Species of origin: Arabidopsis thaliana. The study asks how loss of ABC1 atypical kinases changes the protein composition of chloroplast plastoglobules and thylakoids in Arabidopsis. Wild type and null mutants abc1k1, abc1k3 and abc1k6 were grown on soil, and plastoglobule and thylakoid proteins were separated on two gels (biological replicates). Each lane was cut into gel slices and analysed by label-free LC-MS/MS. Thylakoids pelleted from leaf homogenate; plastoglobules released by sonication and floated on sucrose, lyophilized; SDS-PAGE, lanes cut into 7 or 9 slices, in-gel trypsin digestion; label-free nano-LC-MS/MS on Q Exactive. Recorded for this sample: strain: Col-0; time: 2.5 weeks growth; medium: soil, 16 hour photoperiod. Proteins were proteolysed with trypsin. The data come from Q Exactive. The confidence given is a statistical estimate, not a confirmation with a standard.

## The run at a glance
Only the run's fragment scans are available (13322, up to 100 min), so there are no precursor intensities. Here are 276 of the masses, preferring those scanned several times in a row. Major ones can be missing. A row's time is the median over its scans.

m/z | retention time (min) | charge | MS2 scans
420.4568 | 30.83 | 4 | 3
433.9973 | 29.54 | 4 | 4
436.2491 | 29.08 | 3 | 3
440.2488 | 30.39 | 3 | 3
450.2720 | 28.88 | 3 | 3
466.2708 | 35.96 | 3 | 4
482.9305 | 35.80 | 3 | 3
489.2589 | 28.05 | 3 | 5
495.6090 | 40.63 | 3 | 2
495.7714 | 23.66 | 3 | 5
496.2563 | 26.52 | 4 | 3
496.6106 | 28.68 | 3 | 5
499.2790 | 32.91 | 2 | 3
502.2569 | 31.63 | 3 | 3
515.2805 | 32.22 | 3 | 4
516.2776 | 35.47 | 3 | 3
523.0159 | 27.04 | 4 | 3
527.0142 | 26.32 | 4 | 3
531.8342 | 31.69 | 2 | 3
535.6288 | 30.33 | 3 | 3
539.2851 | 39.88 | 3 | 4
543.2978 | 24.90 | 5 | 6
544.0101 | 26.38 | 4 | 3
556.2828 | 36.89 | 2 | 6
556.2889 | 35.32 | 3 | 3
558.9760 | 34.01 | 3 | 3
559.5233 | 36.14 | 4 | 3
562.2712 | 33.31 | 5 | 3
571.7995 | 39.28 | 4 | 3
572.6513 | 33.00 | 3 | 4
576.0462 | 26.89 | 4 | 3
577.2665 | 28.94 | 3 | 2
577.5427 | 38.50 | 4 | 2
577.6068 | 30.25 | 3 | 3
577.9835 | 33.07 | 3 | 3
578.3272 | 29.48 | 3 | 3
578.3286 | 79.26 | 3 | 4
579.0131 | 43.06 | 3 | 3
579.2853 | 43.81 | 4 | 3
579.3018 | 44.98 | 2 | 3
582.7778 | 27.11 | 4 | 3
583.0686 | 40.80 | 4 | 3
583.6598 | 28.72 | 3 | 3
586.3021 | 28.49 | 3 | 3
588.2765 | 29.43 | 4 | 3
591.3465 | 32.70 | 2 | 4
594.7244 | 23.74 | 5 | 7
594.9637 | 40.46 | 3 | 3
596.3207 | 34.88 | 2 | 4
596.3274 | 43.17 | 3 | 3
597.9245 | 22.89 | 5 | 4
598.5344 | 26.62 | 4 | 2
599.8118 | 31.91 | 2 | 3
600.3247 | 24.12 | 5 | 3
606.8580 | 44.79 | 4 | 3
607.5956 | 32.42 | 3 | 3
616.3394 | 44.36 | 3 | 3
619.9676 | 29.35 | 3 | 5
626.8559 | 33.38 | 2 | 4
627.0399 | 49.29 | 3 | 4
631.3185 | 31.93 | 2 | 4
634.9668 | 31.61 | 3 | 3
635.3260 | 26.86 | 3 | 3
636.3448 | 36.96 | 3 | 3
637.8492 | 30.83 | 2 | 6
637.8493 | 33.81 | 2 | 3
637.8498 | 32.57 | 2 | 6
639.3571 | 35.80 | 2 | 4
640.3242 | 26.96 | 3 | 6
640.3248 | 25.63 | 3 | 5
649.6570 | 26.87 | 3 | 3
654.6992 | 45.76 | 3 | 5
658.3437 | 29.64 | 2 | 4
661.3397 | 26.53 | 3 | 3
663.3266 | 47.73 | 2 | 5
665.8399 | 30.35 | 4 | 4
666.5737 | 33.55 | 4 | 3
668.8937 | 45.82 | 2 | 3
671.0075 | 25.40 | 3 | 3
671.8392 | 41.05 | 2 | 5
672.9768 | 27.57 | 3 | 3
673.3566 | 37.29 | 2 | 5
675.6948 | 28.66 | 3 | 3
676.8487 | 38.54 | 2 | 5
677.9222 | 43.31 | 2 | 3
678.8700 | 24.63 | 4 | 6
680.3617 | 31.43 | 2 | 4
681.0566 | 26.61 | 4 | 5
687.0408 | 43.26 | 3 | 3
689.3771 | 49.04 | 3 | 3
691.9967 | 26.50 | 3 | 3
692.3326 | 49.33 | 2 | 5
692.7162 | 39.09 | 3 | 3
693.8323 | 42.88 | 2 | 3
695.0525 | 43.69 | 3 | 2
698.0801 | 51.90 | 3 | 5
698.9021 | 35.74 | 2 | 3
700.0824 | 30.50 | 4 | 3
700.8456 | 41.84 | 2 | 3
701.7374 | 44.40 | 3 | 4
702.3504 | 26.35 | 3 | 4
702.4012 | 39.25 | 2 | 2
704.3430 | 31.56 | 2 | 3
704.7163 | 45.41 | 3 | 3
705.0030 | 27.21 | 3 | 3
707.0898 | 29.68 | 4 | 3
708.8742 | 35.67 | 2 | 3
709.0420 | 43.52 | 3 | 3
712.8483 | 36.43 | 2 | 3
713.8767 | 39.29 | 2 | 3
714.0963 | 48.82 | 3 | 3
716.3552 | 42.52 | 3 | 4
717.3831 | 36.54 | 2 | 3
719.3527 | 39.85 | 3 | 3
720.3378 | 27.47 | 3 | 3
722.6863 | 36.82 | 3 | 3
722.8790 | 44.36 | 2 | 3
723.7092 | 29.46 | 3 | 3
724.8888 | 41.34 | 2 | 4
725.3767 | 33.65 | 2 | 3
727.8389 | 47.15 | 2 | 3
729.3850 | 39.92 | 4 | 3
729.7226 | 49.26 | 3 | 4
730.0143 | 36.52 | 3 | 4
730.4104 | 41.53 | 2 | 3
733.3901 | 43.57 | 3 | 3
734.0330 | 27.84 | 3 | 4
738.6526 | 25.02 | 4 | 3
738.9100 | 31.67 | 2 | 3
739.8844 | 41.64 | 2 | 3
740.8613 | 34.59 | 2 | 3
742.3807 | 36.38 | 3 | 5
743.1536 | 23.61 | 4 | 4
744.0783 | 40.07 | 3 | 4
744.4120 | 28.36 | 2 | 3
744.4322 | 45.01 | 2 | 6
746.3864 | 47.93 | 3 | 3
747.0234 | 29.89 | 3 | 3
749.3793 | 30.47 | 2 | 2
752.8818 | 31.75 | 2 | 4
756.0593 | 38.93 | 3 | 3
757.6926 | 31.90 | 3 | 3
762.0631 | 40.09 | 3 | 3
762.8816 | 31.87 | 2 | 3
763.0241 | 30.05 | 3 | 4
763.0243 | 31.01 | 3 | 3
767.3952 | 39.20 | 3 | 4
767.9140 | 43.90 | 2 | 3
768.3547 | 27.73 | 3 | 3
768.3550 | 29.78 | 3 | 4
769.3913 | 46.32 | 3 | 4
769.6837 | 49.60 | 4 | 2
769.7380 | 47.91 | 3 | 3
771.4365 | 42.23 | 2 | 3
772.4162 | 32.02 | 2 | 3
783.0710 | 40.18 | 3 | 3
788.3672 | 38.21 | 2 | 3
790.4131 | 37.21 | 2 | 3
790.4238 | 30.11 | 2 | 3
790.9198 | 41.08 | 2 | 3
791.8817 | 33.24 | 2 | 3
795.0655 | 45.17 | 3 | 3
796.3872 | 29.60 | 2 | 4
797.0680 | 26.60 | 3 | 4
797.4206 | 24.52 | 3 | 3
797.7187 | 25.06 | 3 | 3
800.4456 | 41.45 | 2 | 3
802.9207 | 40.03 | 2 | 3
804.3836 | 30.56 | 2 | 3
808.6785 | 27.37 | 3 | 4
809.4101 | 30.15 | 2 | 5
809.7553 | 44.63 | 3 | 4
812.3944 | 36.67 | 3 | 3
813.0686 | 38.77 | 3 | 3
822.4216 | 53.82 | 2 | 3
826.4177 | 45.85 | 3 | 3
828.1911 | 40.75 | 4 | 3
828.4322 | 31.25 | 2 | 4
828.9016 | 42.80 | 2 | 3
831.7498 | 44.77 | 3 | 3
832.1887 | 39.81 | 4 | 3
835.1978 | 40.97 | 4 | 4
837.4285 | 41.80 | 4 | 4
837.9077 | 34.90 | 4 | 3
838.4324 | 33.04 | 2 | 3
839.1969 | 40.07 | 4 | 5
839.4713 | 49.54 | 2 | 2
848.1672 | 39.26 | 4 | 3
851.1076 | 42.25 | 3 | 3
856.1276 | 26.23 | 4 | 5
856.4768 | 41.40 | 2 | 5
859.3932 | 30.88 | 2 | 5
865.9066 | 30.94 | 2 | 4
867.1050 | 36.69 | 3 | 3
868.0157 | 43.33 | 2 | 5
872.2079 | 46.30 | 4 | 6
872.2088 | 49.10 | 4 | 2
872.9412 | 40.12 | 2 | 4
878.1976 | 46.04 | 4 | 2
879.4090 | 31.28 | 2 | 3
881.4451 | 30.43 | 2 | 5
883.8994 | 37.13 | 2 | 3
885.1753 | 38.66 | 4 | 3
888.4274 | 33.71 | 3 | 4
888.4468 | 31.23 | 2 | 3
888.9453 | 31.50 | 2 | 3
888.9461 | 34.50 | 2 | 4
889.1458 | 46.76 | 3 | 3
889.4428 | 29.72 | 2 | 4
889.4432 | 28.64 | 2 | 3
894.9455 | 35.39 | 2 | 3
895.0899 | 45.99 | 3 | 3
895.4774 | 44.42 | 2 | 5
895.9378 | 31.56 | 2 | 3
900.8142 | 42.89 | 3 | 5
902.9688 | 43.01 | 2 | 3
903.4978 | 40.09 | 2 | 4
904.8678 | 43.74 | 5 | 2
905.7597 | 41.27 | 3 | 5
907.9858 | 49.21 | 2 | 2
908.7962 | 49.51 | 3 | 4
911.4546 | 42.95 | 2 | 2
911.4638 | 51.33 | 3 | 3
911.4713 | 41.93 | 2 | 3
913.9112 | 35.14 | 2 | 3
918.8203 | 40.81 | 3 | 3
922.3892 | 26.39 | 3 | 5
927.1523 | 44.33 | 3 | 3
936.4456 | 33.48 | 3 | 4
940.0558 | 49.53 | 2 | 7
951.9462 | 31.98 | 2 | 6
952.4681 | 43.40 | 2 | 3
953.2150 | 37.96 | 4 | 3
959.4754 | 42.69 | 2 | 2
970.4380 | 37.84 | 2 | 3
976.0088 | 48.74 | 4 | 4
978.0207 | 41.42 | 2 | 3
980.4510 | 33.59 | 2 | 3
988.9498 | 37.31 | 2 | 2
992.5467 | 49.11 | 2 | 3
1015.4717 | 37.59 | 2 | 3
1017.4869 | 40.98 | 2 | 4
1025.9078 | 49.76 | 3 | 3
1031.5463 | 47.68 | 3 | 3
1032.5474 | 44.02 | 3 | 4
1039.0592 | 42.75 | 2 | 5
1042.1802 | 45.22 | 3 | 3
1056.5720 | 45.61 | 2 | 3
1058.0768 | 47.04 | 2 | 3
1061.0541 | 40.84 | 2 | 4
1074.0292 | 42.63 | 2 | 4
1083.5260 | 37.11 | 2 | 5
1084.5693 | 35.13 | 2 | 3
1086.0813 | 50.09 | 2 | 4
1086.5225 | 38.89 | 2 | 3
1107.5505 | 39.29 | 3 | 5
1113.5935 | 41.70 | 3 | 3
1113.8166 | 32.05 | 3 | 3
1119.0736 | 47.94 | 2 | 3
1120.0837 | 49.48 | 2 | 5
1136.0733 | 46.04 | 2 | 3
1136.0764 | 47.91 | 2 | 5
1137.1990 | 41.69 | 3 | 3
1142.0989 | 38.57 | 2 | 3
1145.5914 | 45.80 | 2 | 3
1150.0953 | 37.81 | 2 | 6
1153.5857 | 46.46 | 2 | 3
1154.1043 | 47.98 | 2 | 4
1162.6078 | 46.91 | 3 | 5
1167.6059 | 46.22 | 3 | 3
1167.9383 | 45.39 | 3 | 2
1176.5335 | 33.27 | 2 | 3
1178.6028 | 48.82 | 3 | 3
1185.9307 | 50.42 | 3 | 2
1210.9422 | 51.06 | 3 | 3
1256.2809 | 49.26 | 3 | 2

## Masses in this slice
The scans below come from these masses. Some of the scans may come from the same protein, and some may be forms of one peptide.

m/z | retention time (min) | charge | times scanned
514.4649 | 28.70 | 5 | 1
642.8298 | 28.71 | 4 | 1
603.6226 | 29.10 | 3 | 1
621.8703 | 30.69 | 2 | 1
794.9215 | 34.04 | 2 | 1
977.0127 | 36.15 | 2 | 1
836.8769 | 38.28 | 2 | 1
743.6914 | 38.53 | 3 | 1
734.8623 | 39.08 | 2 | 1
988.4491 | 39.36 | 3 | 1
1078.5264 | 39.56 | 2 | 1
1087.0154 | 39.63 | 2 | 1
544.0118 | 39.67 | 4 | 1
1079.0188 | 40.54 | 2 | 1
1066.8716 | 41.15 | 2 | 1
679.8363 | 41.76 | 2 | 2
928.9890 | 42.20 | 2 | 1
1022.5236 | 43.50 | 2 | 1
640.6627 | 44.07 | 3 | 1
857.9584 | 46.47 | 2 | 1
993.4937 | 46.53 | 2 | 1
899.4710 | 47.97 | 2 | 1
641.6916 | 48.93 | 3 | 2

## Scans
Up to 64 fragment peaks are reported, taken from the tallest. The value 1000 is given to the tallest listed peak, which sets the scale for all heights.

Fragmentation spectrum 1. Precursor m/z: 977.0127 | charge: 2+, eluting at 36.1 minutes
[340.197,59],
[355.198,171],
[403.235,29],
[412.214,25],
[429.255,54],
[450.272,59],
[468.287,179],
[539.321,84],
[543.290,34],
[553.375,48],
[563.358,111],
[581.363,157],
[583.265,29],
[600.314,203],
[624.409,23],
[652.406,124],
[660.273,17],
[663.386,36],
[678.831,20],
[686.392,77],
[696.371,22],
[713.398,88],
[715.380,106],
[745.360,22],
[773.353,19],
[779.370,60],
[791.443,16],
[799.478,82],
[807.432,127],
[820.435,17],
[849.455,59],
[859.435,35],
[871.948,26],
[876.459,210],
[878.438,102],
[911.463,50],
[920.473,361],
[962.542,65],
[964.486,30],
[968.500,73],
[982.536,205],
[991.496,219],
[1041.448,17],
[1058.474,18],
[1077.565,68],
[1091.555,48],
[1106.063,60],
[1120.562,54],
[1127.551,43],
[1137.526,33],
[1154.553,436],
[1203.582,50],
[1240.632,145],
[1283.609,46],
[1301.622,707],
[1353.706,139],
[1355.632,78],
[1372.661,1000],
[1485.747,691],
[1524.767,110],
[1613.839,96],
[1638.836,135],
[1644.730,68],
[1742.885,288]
Top candidate: IPEKLAFYDYIGNNPAK (confidence 99%)
Peak identities:
- int(PEK), 355.198
- b4-H2O, 450.272
- b4, 468.287
- int(PEKLA), 539.321
- y5, 543.290
- a5, 553.375
- b5-H2O, 563.358
- b5, 581.363
- y6, 600.314
- a6, 624.409
- b6, 652.406
- int(PEKLAF), 686.392
- y7-NH3, 696.371
- y7, 713.398
- b7, 799.478
- y14²⁺, 807.432
- y8-NH3, 859.435
- y15²⁺, 871.948
- y8, 876.459
- y16-H2O²⁺, 911.463
- y16²⁺, 920.473
- b8, 962.542
- precursor-NH3²⁺, 968.500
- y9, 991.496
- b9, 1077.565
- y10-NH3, 1137.526
- y10, 1154.553
- b10, 1240.632
- y11-H2O, 1283.609
- y11, 1301.622
- b11, 1353.706
- y12-NH3, 1355.632
- y12, 1372.661
- y13, 1485.747
- b13, 1524.767
- y14, 1613.839
- b14, 1638.836
- y15, 1742.885

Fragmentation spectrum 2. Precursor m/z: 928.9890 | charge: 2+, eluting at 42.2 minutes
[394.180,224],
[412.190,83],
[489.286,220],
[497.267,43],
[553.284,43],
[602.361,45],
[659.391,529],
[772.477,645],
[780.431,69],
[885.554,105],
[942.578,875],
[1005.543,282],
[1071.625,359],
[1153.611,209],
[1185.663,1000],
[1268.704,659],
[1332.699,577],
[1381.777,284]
Top candidate: FTYLM[Oxidation]NEGILGLSNLR (confidence 99%)
Peak identities:
- b3-H2O, 394.180
- b3, 412.190
- y4, 489.286
- y5, 602.361
- y6, 659.391
- y7, 772.477
- y8, 885.554
- y9, 942.578
- y10, 1071.625
- y11, 1185.663
- y12-CH4SO, 1268.704
- y12, 1332.699

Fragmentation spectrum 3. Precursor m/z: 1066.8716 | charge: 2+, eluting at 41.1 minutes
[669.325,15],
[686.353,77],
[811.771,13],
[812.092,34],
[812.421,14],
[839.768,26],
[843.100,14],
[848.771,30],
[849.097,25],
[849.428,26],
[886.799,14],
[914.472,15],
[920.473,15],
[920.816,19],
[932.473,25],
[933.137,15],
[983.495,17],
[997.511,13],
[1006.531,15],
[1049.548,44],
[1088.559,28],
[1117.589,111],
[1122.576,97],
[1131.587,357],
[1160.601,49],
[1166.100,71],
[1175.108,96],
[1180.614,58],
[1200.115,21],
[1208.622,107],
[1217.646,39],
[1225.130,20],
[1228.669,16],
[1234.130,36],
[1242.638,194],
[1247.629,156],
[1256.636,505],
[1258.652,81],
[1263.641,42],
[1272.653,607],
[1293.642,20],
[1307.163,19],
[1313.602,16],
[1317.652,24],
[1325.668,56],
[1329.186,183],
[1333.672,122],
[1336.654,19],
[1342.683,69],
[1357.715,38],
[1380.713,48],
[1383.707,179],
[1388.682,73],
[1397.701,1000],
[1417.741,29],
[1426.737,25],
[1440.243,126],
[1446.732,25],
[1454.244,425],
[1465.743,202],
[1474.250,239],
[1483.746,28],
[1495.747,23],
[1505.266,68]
Top candidate: no confident match

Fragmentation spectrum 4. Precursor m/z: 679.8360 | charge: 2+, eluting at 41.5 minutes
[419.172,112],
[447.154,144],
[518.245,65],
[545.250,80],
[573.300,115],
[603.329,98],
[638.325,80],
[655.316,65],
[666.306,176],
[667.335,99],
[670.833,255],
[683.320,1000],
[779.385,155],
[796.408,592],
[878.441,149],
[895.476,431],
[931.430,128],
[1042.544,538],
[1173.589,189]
Top candidate: QGMFVIPFM[Dioxidation]TR (confidence 85%)
Peak identities:
- precursor-H2O²⁺, 670.833
- y5, 683.320
- y6-NH3, 779.385
- y6, 796.408
- y7-NH3, 878.441
- y7, 895.476
- y8, 1042.544
- y9, 1173.589

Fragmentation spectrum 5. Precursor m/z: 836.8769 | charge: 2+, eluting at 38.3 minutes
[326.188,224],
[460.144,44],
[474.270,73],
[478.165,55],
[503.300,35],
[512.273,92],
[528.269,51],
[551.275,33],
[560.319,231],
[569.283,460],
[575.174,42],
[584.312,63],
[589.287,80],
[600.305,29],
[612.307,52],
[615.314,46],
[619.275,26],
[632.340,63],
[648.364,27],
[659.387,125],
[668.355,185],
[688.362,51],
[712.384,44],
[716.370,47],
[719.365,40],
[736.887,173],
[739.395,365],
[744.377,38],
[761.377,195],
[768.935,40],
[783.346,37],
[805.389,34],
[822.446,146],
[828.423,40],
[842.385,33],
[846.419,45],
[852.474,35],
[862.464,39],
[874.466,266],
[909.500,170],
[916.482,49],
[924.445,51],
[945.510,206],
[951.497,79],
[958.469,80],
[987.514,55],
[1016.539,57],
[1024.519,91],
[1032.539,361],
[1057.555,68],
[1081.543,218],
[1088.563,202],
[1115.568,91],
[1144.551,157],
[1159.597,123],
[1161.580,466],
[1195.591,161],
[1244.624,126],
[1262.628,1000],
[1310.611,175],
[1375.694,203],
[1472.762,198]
Top candidate: AGSM[Oxidation]DNGDGIAVGWLGH (confidence 99%)
Peak identities:
- y3, 326.188
- b5-H2O, 460.144
- b5, 478.165
- y5, 569.283
- b6-NH3, 575.174
- y12-H2O²⁺, 589.287
- y6, 668.355
- y7, 739.395
- y8, 852.474
- y9, 909.500
- y10, 1024.519
- y11, 1081.543
- y12, 1195.591
- y13, 1310.611

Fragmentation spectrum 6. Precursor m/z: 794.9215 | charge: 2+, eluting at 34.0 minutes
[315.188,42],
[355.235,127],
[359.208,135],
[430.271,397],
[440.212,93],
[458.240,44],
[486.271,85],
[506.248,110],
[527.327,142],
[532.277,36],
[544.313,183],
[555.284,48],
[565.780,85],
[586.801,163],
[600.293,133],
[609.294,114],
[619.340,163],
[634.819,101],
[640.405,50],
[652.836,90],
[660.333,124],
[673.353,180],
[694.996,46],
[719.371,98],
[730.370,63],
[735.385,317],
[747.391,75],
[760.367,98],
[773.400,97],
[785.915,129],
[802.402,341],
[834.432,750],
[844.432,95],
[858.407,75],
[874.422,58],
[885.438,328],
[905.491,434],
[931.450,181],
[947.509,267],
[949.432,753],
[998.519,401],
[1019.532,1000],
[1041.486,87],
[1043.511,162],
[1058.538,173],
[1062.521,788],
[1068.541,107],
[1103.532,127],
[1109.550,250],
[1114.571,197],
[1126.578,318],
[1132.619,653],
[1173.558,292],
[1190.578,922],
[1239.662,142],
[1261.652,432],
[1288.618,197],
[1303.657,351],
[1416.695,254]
Top candidate: TALLQIM[Oxidation]EENPVSK (confidence 99%)
Peak identities:
- int(LLQ), 355.235
- y4, 430.271
- b5, 527.327
- y5, 544.313
- b6, 640.405
- y6, 673.353
- y13-H2O²⁺, 735.385
- precursor-H2O²⁺, 785.915
- y7, 802.402
- y8-CH4SO, 885.438
- y8, 949.432
- y9-CH4SO, 998.519
- y9, 1062.521
- y10-CH4SO, 1126.578
- y10-NH3, 1173.558
- y10, 1190.578
- y11-CH4SO, 1239.662
- y11, 1303.657

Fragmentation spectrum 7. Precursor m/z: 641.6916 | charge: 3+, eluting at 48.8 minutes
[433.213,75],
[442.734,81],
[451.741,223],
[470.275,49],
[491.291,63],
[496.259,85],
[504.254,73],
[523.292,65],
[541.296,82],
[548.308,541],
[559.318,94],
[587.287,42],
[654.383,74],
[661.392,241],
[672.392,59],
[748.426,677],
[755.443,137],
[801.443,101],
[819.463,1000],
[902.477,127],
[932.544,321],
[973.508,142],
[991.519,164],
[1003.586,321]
Top candidate: TTLTAALTM[Oxidation]ALASIGSSVAK (confidence 90%)
Peak identities:
- int(ALTM[Oxidation]), 433.213
- y5, 491.291
- y6, 548.308
- b6, 559.318
- b7-H2O, 654.383
- y7, 661.392
- b7, 672.392
- y8, 748.426
- b8-H2O, 755.443
- y9, 819.463
- b9-H2O, 902.477
- y10, 932.544
- b10-H2O, 973.508
- b10, 991.519
- y11, 1003.586

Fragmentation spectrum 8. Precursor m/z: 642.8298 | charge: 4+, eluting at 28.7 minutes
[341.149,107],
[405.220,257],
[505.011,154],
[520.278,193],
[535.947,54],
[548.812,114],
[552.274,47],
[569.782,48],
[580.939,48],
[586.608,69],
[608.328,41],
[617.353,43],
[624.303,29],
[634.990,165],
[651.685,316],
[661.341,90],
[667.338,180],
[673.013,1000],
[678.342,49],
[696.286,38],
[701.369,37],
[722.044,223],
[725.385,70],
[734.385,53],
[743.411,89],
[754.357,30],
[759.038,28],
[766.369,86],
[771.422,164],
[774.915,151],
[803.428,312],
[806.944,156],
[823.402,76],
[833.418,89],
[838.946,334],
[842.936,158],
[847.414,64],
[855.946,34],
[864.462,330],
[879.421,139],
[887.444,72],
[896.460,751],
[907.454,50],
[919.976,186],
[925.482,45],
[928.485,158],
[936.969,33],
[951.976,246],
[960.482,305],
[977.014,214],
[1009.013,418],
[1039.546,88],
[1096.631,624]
Top candidate: IYQFPQDAGPM[Oxidation]AHPVRPHSYIK (confidence 90%)
Peak identities:
- int(PQD), 341.149
- b3, 405.220
- y14³⁺, 535.947
- y9²⁺, 548.812
- b4, 552.274
- y10²⁺, 617.353
- y18³⁺, 673.013
- y19³⁺, 722.044
- y14-CH4SO²⁺, 771.422
- y13²⁺, 774.915
- y14²⁺, 803.428
- y15-CH4SO²⁺, 806.944
- y15²⁺, 838.946
- y16-CH4SO²⁺, 864.462
- y16-H2O²⁺, 887.444
- y16²⁺, 896.460
- y17-CH4SO²⁺, 928.485
- y17-NH3²⁺, 951.976
- y17²⁺, 960.482
- y18-CH4SO²⁺, 977.014
- y18²⁺, 1009.013
- y9, 1096.631

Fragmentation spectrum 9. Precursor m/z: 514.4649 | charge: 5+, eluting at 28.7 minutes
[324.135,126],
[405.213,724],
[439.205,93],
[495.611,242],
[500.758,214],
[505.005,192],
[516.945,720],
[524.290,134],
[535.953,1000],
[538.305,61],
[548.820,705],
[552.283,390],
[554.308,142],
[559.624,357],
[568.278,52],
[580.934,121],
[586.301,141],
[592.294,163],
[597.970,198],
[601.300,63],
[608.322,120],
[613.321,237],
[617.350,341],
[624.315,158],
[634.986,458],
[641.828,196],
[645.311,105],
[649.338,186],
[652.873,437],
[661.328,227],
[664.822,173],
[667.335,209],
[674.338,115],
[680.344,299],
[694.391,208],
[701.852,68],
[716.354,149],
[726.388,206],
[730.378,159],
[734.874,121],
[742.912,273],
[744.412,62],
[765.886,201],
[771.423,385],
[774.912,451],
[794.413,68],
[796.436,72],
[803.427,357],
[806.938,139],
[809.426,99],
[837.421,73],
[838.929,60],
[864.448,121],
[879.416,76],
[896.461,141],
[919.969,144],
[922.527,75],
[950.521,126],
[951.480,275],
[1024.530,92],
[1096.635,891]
Same neutral mass as scan 8, at another charge and at about the same time. The peaks in common include scan 8's y9, y9²⁺, y10²⁺, y13²⁺, y14²⁺, y14³⁺, y15²⁺ and y16²⁺.
Top candidate: IYQFPQDAGPM[Oxidation]AHPVRPHSYIK (confidence 99%)
Peak identities:
- b3, 405.213
- y13³⁺, 516.945
- a4, 524.290
- y14³⁺, 535.953
- y9²⁺, 548.820
- b4, 552.283
- y15³⁺, 559.624
- y16³⁺, 597.970
- y10²⁺, 617.350
- b5, 649.338
- y11²⁺, 652.873
- y12-CH4SO²⁺, 694.391
- y12²⁺, 726.388
- y13-CH4SO²⁺, 742.912
- y6, 744.412
- y14-CH4SO²⁺, 771.423
- y13²⁺, 774.912
- y14-H2O²⁺, 794.413
- y14²⁺, 803.427
- y15-CH4SO²⁺, 806.938
- y15²⁺, 838.929
- y16²⁺, 896.461
- y17-H2O²⁺, 951.480
- y9, 1096.635

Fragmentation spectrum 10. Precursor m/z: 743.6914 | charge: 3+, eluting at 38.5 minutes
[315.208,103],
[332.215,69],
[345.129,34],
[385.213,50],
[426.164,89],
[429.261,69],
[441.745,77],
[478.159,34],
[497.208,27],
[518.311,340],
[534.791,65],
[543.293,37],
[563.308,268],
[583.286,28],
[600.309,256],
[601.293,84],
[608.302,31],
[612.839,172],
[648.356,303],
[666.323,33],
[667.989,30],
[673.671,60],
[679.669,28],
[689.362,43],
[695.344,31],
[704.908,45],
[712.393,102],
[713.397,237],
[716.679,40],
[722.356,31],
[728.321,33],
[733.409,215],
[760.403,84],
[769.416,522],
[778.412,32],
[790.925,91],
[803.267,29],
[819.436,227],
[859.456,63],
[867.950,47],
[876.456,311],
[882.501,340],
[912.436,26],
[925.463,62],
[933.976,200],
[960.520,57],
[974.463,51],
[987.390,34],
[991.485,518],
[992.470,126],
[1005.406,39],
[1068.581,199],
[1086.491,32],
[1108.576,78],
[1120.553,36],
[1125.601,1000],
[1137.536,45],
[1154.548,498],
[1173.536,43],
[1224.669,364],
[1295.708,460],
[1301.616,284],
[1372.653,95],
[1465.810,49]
Compared with scan 5, this peptide measures about 556.31 Da heavier. Recurring here: scan 5's b5. Moved by the same mass: that scan's y3 to 882.501 (y7 here), y5 to 1125.601 (y9 here), y6 to 1224.669 (y10 here), y7 to 1295.708 (y11 here), y9 to 1465.810 (y13 here).
Top candidate: AGSM[Oxidation]DNGDGIAVGWLGH[Carbamidomethyl]PVFR (confidence 90%)
Peak identities:
- b4-H2O, 345.129
- y6²⁺, 385.213
- b5, 478.159
- y4, 518.311
- y8²⁺, 534.791
- y9²⁺, 563.308
- y10²⁺, 612.839
- y11²⁺, 648.356
- y12²⁺, 704.908
- y5, 712.393
- precursor-CH4SO³⁺, 722.356
- y13²⁺, 733.409
- y6, 769.416
- y14²⁺, 790.925
- b9-H2O, 803.267
- y15²⁺, 819.436
- y16-NH3²⁺, 867.950
- y16²⁺, 876.456
- y7, 882.501
- y17-NH3²⁺, 925.463
- y17²⁺, 933.976
- b11-H2O, 987.390
- b11, 1005.406
- y8, 1068.581
- y9-NH3, 1108.576
- y9, 1125.601
- y10, 1224.669
- y11, 1295.708
- y13, 1465.810

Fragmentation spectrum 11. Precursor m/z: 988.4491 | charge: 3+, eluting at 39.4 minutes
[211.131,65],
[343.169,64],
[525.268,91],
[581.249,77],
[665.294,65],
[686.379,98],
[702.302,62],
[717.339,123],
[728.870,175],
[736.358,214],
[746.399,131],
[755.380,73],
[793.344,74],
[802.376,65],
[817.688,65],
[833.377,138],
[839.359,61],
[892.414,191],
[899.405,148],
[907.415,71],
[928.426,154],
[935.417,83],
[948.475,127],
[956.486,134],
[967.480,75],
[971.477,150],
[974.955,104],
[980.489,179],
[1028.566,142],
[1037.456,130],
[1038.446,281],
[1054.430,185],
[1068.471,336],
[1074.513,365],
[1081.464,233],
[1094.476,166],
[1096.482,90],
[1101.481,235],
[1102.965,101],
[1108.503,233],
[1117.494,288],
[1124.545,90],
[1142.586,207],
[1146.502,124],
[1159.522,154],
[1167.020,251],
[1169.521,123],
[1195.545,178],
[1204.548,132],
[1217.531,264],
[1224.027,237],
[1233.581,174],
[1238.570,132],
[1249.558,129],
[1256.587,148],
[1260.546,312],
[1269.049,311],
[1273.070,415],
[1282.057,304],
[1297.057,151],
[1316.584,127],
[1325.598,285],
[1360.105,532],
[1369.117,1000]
Top candidate: not identified

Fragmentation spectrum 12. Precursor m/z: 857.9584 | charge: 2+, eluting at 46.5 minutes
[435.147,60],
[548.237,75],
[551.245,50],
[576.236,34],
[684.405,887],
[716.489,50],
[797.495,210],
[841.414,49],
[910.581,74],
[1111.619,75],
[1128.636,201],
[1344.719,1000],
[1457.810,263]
Top candidate: EQISEW[Dioxidation]LIPLLEGR (confidence 40%)
Peak identities:
- int(ISEW[Dioxidation]), 548.237
- y6, 684.405
- y7, 797.495
- y8, 910.581
- y9-NH3, 1111.619
- y9, 1128.636
- y11, 1344.719
- y12, 1457.810

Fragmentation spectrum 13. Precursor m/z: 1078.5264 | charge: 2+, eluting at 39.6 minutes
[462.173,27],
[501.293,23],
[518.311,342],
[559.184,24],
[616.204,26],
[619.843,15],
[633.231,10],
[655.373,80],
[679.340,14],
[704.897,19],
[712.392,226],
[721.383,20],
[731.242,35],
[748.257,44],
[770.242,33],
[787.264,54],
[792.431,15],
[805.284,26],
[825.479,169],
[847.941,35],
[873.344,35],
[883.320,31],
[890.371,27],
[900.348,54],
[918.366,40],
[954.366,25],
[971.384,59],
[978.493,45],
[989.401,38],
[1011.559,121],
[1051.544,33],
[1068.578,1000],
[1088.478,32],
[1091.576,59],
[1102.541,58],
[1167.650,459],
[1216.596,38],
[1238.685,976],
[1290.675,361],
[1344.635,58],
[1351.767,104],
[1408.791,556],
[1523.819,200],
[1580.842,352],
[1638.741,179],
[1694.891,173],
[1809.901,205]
Top candidate: AGSMDNGDGIAVGWLGHPVFR (confidence 99%)
Peak identities:
- b5, 462.173
- y4, 518.311
- b6-NH3, 559.184
- b7-NH3, 616.204
- y11²⁺, 619.843
- b7, 633.231
- y5, 655.373
- y13²⁺, 704.897
- y6, 712.392
- b8-NH3, 731.242
- b8, 748.257
- b9-H2O, 787.264
- b9, 805.284
- y7, 825.479
- y16²⁺, 847.941
- a10, 890.371
- b10-H2O, 900.348
- b10, 918.366
- b11-H2O, 971.384
- b11, 989.401
- y8, 1011.559
- y9-NH3, 1051.544
- y9, 1068.578
- b12, 1088.478
- y10, 1167.650
- y11, 1238.685
- y12, 1351.767
- y13, 1408.791
- y14, 1523.819
- y15, 1580.842
- b17, 1638.741
- y16, 1694.891
- y17, 1809.901

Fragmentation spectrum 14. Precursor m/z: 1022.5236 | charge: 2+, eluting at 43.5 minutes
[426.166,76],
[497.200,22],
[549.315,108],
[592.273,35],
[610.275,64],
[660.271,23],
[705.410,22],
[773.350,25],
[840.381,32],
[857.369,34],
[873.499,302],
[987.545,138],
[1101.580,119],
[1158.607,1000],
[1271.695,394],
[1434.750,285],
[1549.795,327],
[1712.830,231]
Top candidate: LAFYDYIGNNPAK[Formyl]GGLFR (confidence 90%)
Peak identities:
- int(FYD), 426.166
- y5, 549.315
- b5-H2O, 592.273
- y6, 705.410
- b6, 773.350
- y8, 873.499
- y9, 987.545
- y10, 1101.580
- y11, 1158.607
- y12, 1271.695
- y13, 1434.750
- y14, 1549.795
- y15, 1712.830

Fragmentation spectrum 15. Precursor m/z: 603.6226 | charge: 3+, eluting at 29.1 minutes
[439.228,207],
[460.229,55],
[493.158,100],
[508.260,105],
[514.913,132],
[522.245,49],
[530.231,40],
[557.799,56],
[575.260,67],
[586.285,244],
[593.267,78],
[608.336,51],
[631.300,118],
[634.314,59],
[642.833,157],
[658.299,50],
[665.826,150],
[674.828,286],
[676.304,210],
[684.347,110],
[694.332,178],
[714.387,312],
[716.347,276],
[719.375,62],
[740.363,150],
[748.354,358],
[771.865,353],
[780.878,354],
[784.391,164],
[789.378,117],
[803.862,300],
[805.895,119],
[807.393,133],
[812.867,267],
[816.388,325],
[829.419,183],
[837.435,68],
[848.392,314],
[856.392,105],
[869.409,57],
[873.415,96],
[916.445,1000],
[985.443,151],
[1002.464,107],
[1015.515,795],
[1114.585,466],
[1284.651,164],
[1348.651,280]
Top candidate: LAEM[Oxidation]SM[Oxidation]VVSDKFYEK (confidence 99%)
Peak identities:
- y3, 439.228
- y8²⁺, 508.260
- b5-H2O, 530.231
- y9²⁺, 557.799
- y4, 586.285
- y10²⁺, 631.300
- y11-CH4SO²⁺, 642.833
- y11-H2O²⁺, 665.826
- y11²⁺, 674.828
- y5, 714.387
- y12-CH4SO²⁺, 716.347
- y12²⁺, 748.354
- y13-H2O²⁺, 803.862
- y13²⁺, 812.867
- y14-CH4SO²⁺, 816.388
- y6, 829.419
- y14²⁺, 848.392
- y7, 916.445
- y8, 1015.515
- y9, 1114.585
- y11-CH4SO, 1284.651
- y11, 1348.651

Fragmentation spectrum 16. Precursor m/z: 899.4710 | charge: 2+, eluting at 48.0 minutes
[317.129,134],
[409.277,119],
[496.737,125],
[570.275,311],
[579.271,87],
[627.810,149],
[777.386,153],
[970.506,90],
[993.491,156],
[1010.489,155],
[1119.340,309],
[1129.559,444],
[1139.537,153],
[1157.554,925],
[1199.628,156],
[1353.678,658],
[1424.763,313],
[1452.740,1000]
Top candidate: RMPTFFETFPVVLVD (confidence 85%)
Peak identities:
- b8-H2O²⁺, 496.737
- b9-H2O²⁺, 570.275
- b9²⁺, 579.271
- b10²⁺, 627.810
- b8, 1010.489
- a9, 1129.559
- b9-H2O, 1139.537
- b9, 1157.554
- b11, 1353.678
- b12, 1452.740

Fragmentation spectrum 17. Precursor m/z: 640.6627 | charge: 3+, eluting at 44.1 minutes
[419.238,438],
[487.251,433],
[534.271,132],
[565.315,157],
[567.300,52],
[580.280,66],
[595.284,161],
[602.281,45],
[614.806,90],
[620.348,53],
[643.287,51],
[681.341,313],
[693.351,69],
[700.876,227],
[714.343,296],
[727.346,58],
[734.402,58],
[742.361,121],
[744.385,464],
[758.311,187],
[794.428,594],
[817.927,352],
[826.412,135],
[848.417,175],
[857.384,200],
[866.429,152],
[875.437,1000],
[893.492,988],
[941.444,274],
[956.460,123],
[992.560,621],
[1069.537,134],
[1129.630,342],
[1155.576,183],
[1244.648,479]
Top candidate: GIDFSGVDHVVLFDFPR (confidence 99%)
Peak identities:
- y3, 419.238
- y4, 534.271
- y9²⁺, 565.315
- y5, 681.341
- y12²⁺, 700.876
- b14-H2O²⁺, 742.361
- y13²⁺, 744.385
- y6, 794.428
- y14²⁺, 817.927
- y15-H2O²⁺, 866.429
- y15²⁺, 875.437
- y7, 893.492
- y8, 992.560
- y9, 1129.630
- y10, 1244.648

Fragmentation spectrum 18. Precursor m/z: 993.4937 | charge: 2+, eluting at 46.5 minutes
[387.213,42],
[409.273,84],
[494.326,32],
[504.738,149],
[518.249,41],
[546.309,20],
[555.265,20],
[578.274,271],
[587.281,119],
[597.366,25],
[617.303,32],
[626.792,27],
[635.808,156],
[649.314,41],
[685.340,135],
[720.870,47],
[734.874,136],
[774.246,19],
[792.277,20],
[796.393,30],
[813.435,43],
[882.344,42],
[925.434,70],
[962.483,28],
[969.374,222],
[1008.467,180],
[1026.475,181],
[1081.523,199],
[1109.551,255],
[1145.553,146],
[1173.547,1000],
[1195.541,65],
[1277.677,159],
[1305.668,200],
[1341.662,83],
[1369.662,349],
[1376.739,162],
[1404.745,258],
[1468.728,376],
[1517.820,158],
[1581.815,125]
Top candidate: RM[Oxidation]PTFFETFPVVLVDGD (confidence 90%) or RMP[Oxidation]TFFETFPVVLVDGD (confidence 10%)
These differ only in where the modification sits.
Peak identities, taking the likeliest candidate:
- b8-H2O²⁺, 504.738
- y5, 518.249
- b9-H2O²⁺, 578.274
- b9²⁺, 587.281
- y6, 617.303
- b10-H2O²⁺, 626.792
- b10²⁺, 635.808
- b5, 649.314
- b11²⁺, 685.340
- b12²⁺, 734.874
- b6, 796.393
- y8, 813.435
- b7, 925.434
- b8-CH4SO, 962.483
- b8-H2O, 1008.467
- b8, 1026.475
- b9-CH4SO, 1109.551
- a9, 1145.553
- b9, 1173.547
- b11-CH4SO, 1305.668
- b11, 1369.662
- b12-CH4SO, 1404.745
- b12, 1468.728
- b13-CH4SO, 1517.820
- b13, 1581.815

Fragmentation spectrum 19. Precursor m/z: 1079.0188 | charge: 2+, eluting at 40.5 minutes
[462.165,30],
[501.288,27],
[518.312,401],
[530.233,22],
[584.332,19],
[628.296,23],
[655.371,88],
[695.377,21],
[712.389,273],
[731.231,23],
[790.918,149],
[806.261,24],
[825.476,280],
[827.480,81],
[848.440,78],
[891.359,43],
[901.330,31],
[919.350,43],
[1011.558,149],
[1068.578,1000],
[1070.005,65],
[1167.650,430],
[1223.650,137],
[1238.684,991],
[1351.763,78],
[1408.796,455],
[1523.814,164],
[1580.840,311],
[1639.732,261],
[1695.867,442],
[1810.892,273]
Against scan 13, this peptide measures about 0.98 Da heavier. Shared peaks include scan 13's y8, y9, y10, y11, y12, y13, y14 and y15. Moved by the same mass, divided by the ion's charge: scan 13's b9 to 806.261, b10 to 919.350, b17 to 1639.732, y16 to 1695.867, y16²⁺ to 848.440.
Top candidate: AGSMDN[Deamidated]GDGIAVGWLGHPVFR (confidence 99%)
Peak identities:
- b5, 462.165
- y4-NH3, 501.288
- y4, 518.312
- y10²⁺, 584.332
- y5, 655.371
- y6, 712.389
- b8-H2O, 731.231
- y15²⁺, 790.918
- b9, 806.261
- y7, 825.476
- y16²⁺, 848.440
- a10, 891.359
- b10-H2O, 901.330
- b10, 919.350
- y8, 1011.558
- y9, 1068.578
- precursor-H2O²⁺, 1070.005
- y10, 1167.650
- y11, 1238.684
- y12, 1351.763
- y13, 1408.796
- y14, 1523.814
- y15, 1580.840
- b17, 1639.732
- y16, 1695.867
- y17, 1810.892

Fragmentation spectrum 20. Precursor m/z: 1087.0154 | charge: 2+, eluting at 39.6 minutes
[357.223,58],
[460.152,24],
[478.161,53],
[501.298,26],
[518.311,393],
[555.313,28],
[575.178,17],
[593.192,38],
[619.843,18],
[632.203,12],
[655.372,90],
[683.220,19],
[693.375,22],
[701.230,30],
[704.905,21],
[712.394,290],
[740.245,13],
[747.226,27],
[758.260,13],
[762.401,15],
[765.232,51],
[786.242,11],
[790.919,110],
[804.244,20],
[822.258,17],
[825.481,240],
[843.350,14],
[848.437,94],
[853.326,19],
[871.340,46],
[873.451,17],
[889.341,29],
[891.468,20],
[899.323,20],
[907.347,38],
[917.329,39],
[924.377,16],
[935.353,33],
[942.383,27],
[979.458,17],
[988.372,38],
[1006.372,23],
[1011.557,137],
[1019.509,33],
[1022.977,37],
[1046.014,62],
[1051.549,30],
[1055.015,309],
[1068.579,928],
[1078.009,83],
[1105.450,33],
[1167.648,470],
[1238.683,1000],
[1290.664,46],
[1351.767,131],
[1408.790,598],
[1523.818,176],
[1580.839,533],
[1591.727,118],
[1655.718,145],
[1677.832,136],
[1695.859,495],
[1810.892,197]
Compared with scan 19, this peptide measures about 15.99 Da heavier. Shared peaks include that scan's y12, y13, y14, y15, y15²⁺, y16, y16²⁺ and y17. Moved by the same mass: that scan's b5 to 478.161, b9 to 822.258, b10 to 935.353, b17 to 1655.718.
Top candidate: AGSM[Oxidation]DN[Deamidated]GDGIAVGWLGHPVFR (confidence 99%)
Peak identities:
- b5-H2O, 460.152
- b5, 478.161
- y4, 518.311
- b6-H2O, 575.178
- b6, 593.192
- y11²⁺, 619.843
- b7-H2O, 632.203
- y5, 655.372
- y13²⁺, 704.905
- y6, 712.394
- b8-H2O, 747.226
- b9-CH4SO, 758.260
- y14²⁺, 762.401
- b8, 765.232
- y15²⁺, 790.919
- b9-H2O, 804.244
- b9, 822.258
- y7, 825.481
- y16²⁺, 848.437
- a10, 907.347
- b10-H2O, 917.329
- b10, 935.353
- b11-CH4SO, 942.383
- y18²⁺, 979.458
- b11-H2O, 988.372
- b11, 1006.372
- y8, 1011.557
- y19²⁺, 1022.977
- y9-NH3, 1051.549
- precursor-CH4SO²⁺, 1055.015
- y9, 1068.579
- precursor-H2O²⁺, 1078.009
- b12, 1105.450
- y10, 1167.648
- y11, 1238.683
- y12, 1351.767
- y13, 1408.790
- y14, 1523.818
- y15, 1580.839
- b17-CH4SO, 1591.727
- b17, 1655.718
- y16-H2O, 1677.832
- y16, 1695.859
- y17, 1810.892

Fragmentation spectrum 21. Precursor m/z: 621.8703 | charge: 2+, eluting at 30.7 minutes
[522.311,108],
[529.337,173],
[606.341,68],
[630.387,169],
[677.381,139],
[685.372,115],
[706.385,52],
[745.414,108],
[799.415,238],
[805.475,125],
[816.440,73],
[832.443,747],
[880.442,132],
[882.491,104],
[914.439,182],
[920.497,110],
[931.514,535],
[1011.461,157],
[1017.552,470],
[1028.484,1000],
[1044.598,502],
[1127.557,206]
Top candidate: VVIVSDTPSVVK (confidence 99%)
Peak identities:
- y5, 529.337
- y6, 630.387
- y7, 745.414
- y8, 832.443
- y9, 931.514
- y10, 1044.598
Likely interfering peptide: IVNDNYLYAR (2+), giving y5 685.372, y6 799.415, y7 914.439, y8 1028.484, y9 1127.557

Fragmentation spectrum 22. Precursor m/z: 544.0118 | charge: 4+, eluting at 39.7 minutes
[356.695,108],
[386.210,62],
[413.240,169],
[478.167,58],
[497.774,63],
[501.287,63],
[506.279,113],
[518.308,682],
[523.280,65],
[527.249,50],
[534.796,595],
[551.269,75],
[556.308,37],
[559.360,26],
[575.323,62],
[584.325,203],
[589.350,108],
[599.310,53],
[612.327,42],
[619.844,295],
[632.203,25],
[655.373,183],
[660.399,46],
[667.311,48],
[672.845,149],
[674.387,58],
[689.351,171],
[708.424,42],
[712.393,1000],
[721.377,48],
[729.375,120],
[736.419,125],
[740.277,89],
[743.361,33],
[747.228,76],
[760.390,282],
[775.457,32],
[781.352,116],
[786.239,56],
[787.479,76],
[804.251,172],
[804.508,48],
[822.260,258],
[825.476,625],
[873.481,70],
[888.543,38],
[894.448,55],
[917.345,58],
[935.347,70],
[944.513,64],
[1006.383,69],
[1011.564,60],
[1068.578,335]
Same neutral mass as scan 20, at another charge and at about the same time. The peaks in common include scan 20's b11, y4, y5, y6, y7, y8, y9 and y11²⁺.
Top candidate: AGSM[Oxidation]DN[Deamidated]GDGIAVGWLGHPVFR (confidence 90%)
Peak identities:
- y6²⁺, 356.695
- y7²⁺, 413.240
- b5, 478.167
- y8-NH3²⁺, 497.774
- y4-NH3, 501.287
- y8²⁺, 506.279
- y4, 518.308
- y9²⁺, 534.796
- y10²⁺, 584.325
- y11²⁺, 619.844
- b7-H2O, 632.203
- y5, 655.373
- y6, 712.393
- b8-H2O, 747.228
- b9-H2O, 804.251
- b9, 822.260
- y7, 825.476
- b10-H2O, 917.345
- b10, 935.347
- b11, 1006.383
- y8, 1011.564
- y9, 1068.578

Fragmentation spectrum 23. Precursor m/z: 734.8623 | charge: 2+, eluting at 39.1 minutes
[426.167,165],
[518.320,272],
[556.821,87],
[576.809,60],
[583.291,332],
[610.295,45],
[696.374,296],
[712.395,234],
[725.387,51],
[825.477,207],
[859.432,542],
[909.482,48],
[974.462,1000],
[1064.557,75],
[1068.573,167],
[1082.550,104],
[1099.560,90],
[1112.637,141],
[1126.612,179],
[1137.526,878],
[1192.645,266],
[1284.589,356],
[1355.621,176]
Top candidate: LAFYDYIGN[Ammonia-loss]NPAK (confidence 35%) or LAFYDYIGNN[Ammonia-loss]PAK (confidence 35%)
These differ only in where the modification sits.
Peak identities, taking the likeliest candidate:
- int(FYD), 426.167
- y6, 583.291
- b5, 610.295
- y7, 696.374
- y8, 859.432
- y9, 974.462
- y10, 1137.526
- y11, 1284.589
- y12, 1355.621

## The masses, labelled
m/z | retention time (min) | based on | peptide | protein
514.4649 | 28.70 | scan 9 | IYQFPQDAGPM[Oxidation]AHPVRPHSYIK | MPA1
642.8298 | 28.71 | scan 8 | IYQFPQDAGPM[Oxidation]AHPVRPHSYIK | MPA1
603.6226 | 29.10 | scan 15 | LAEM[Oxidation]SM[Oxidation]VVSDKFYEK | Uncharacterized protein (A0A5S9XDM1)
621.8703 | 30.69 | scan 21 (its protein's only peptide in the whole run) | VVIVSDTPSVVK | hypothetical protein (A0A7G2ENR6) (rests on one peptide)
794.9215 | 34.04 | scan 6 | TALLQIM[Oxidation]EENPVSK | RH50
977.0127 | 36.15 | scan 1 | IPEKLAFYDYIGNNPAK | psbB
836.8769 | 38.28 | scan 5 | AGSM[Oxidation]DNGDGIAVGWLGH | psbB
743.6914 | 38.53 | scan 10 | AGSM[Oxidation]DNGDGIAVGWLGH[Carbamidomethyl]PVFR | psbB
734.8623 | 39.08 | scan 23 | LAFYDYIGN[Ammonia-loss]NPAK (only a guess) | psbB, if the peptide is right
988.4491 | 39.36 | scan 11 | unknown | -
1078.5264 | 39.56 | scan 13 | AGSMDNGDGIAVGWLGHPVFR | psbB
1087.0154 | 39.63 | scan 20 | AGSM[Oxidation]DN[Deamidated]GDGIAVGWLGHPVFR | psbB
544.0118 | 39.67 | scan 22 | AGSM[Oxidation]DN[Deamidated]GDGIAVGWLGHPVFR | psbB
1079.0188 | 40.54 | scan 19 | AGSMDN[Deamidated]GDGIAVGWLGHPVFR | psbB
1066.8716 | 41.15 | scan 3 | unknown | -
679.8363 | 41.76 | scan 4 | QGMFVIPFM[Dioxidation]TR | psbB
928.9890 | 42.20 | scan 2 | FTYLM[Oxidation]NEGILGLSNLR | RH50
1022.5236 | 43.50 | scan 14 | LAFYDYIGNNPAK[Formyl]GGLFR | psbB
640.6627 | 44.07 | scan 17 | GIDFSGVDHVVLFDFPR | RH50
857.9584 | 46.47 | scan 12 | EQISEW[Dioxidation]LIPLLEGR (only a guess) | IBR3, if the peptide is right
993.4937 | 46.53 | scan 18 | RM[Oxidation]PTFFETFPVVLVDGD (site uncertain) | psbB
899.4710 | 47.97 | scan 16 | RMPTFFETFPVVLVD | psbB
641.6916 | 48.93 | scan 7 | TTLTAALTM[Oxidation]ALASIGSSVAK | TUFA

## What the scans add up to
- Scans 1, 4, 5, 10, 13, 14, 16, 18, 19, 20 and 22: 7 peptides of Photosystem II CP47 reaction center protein (psbB, P56777). These scans cover residues 58-68, 305-347 and 358-374 of its 508 residues. Scan 23 may belong here too.
- Scans 2, 6 and 17: 3 peptides of DEAD-box ATP-dependent RNA helicase 50 (RH50, Q8GUG7). These scans cover residues 513-528, 624-637 and 707-723 of its 781 residues.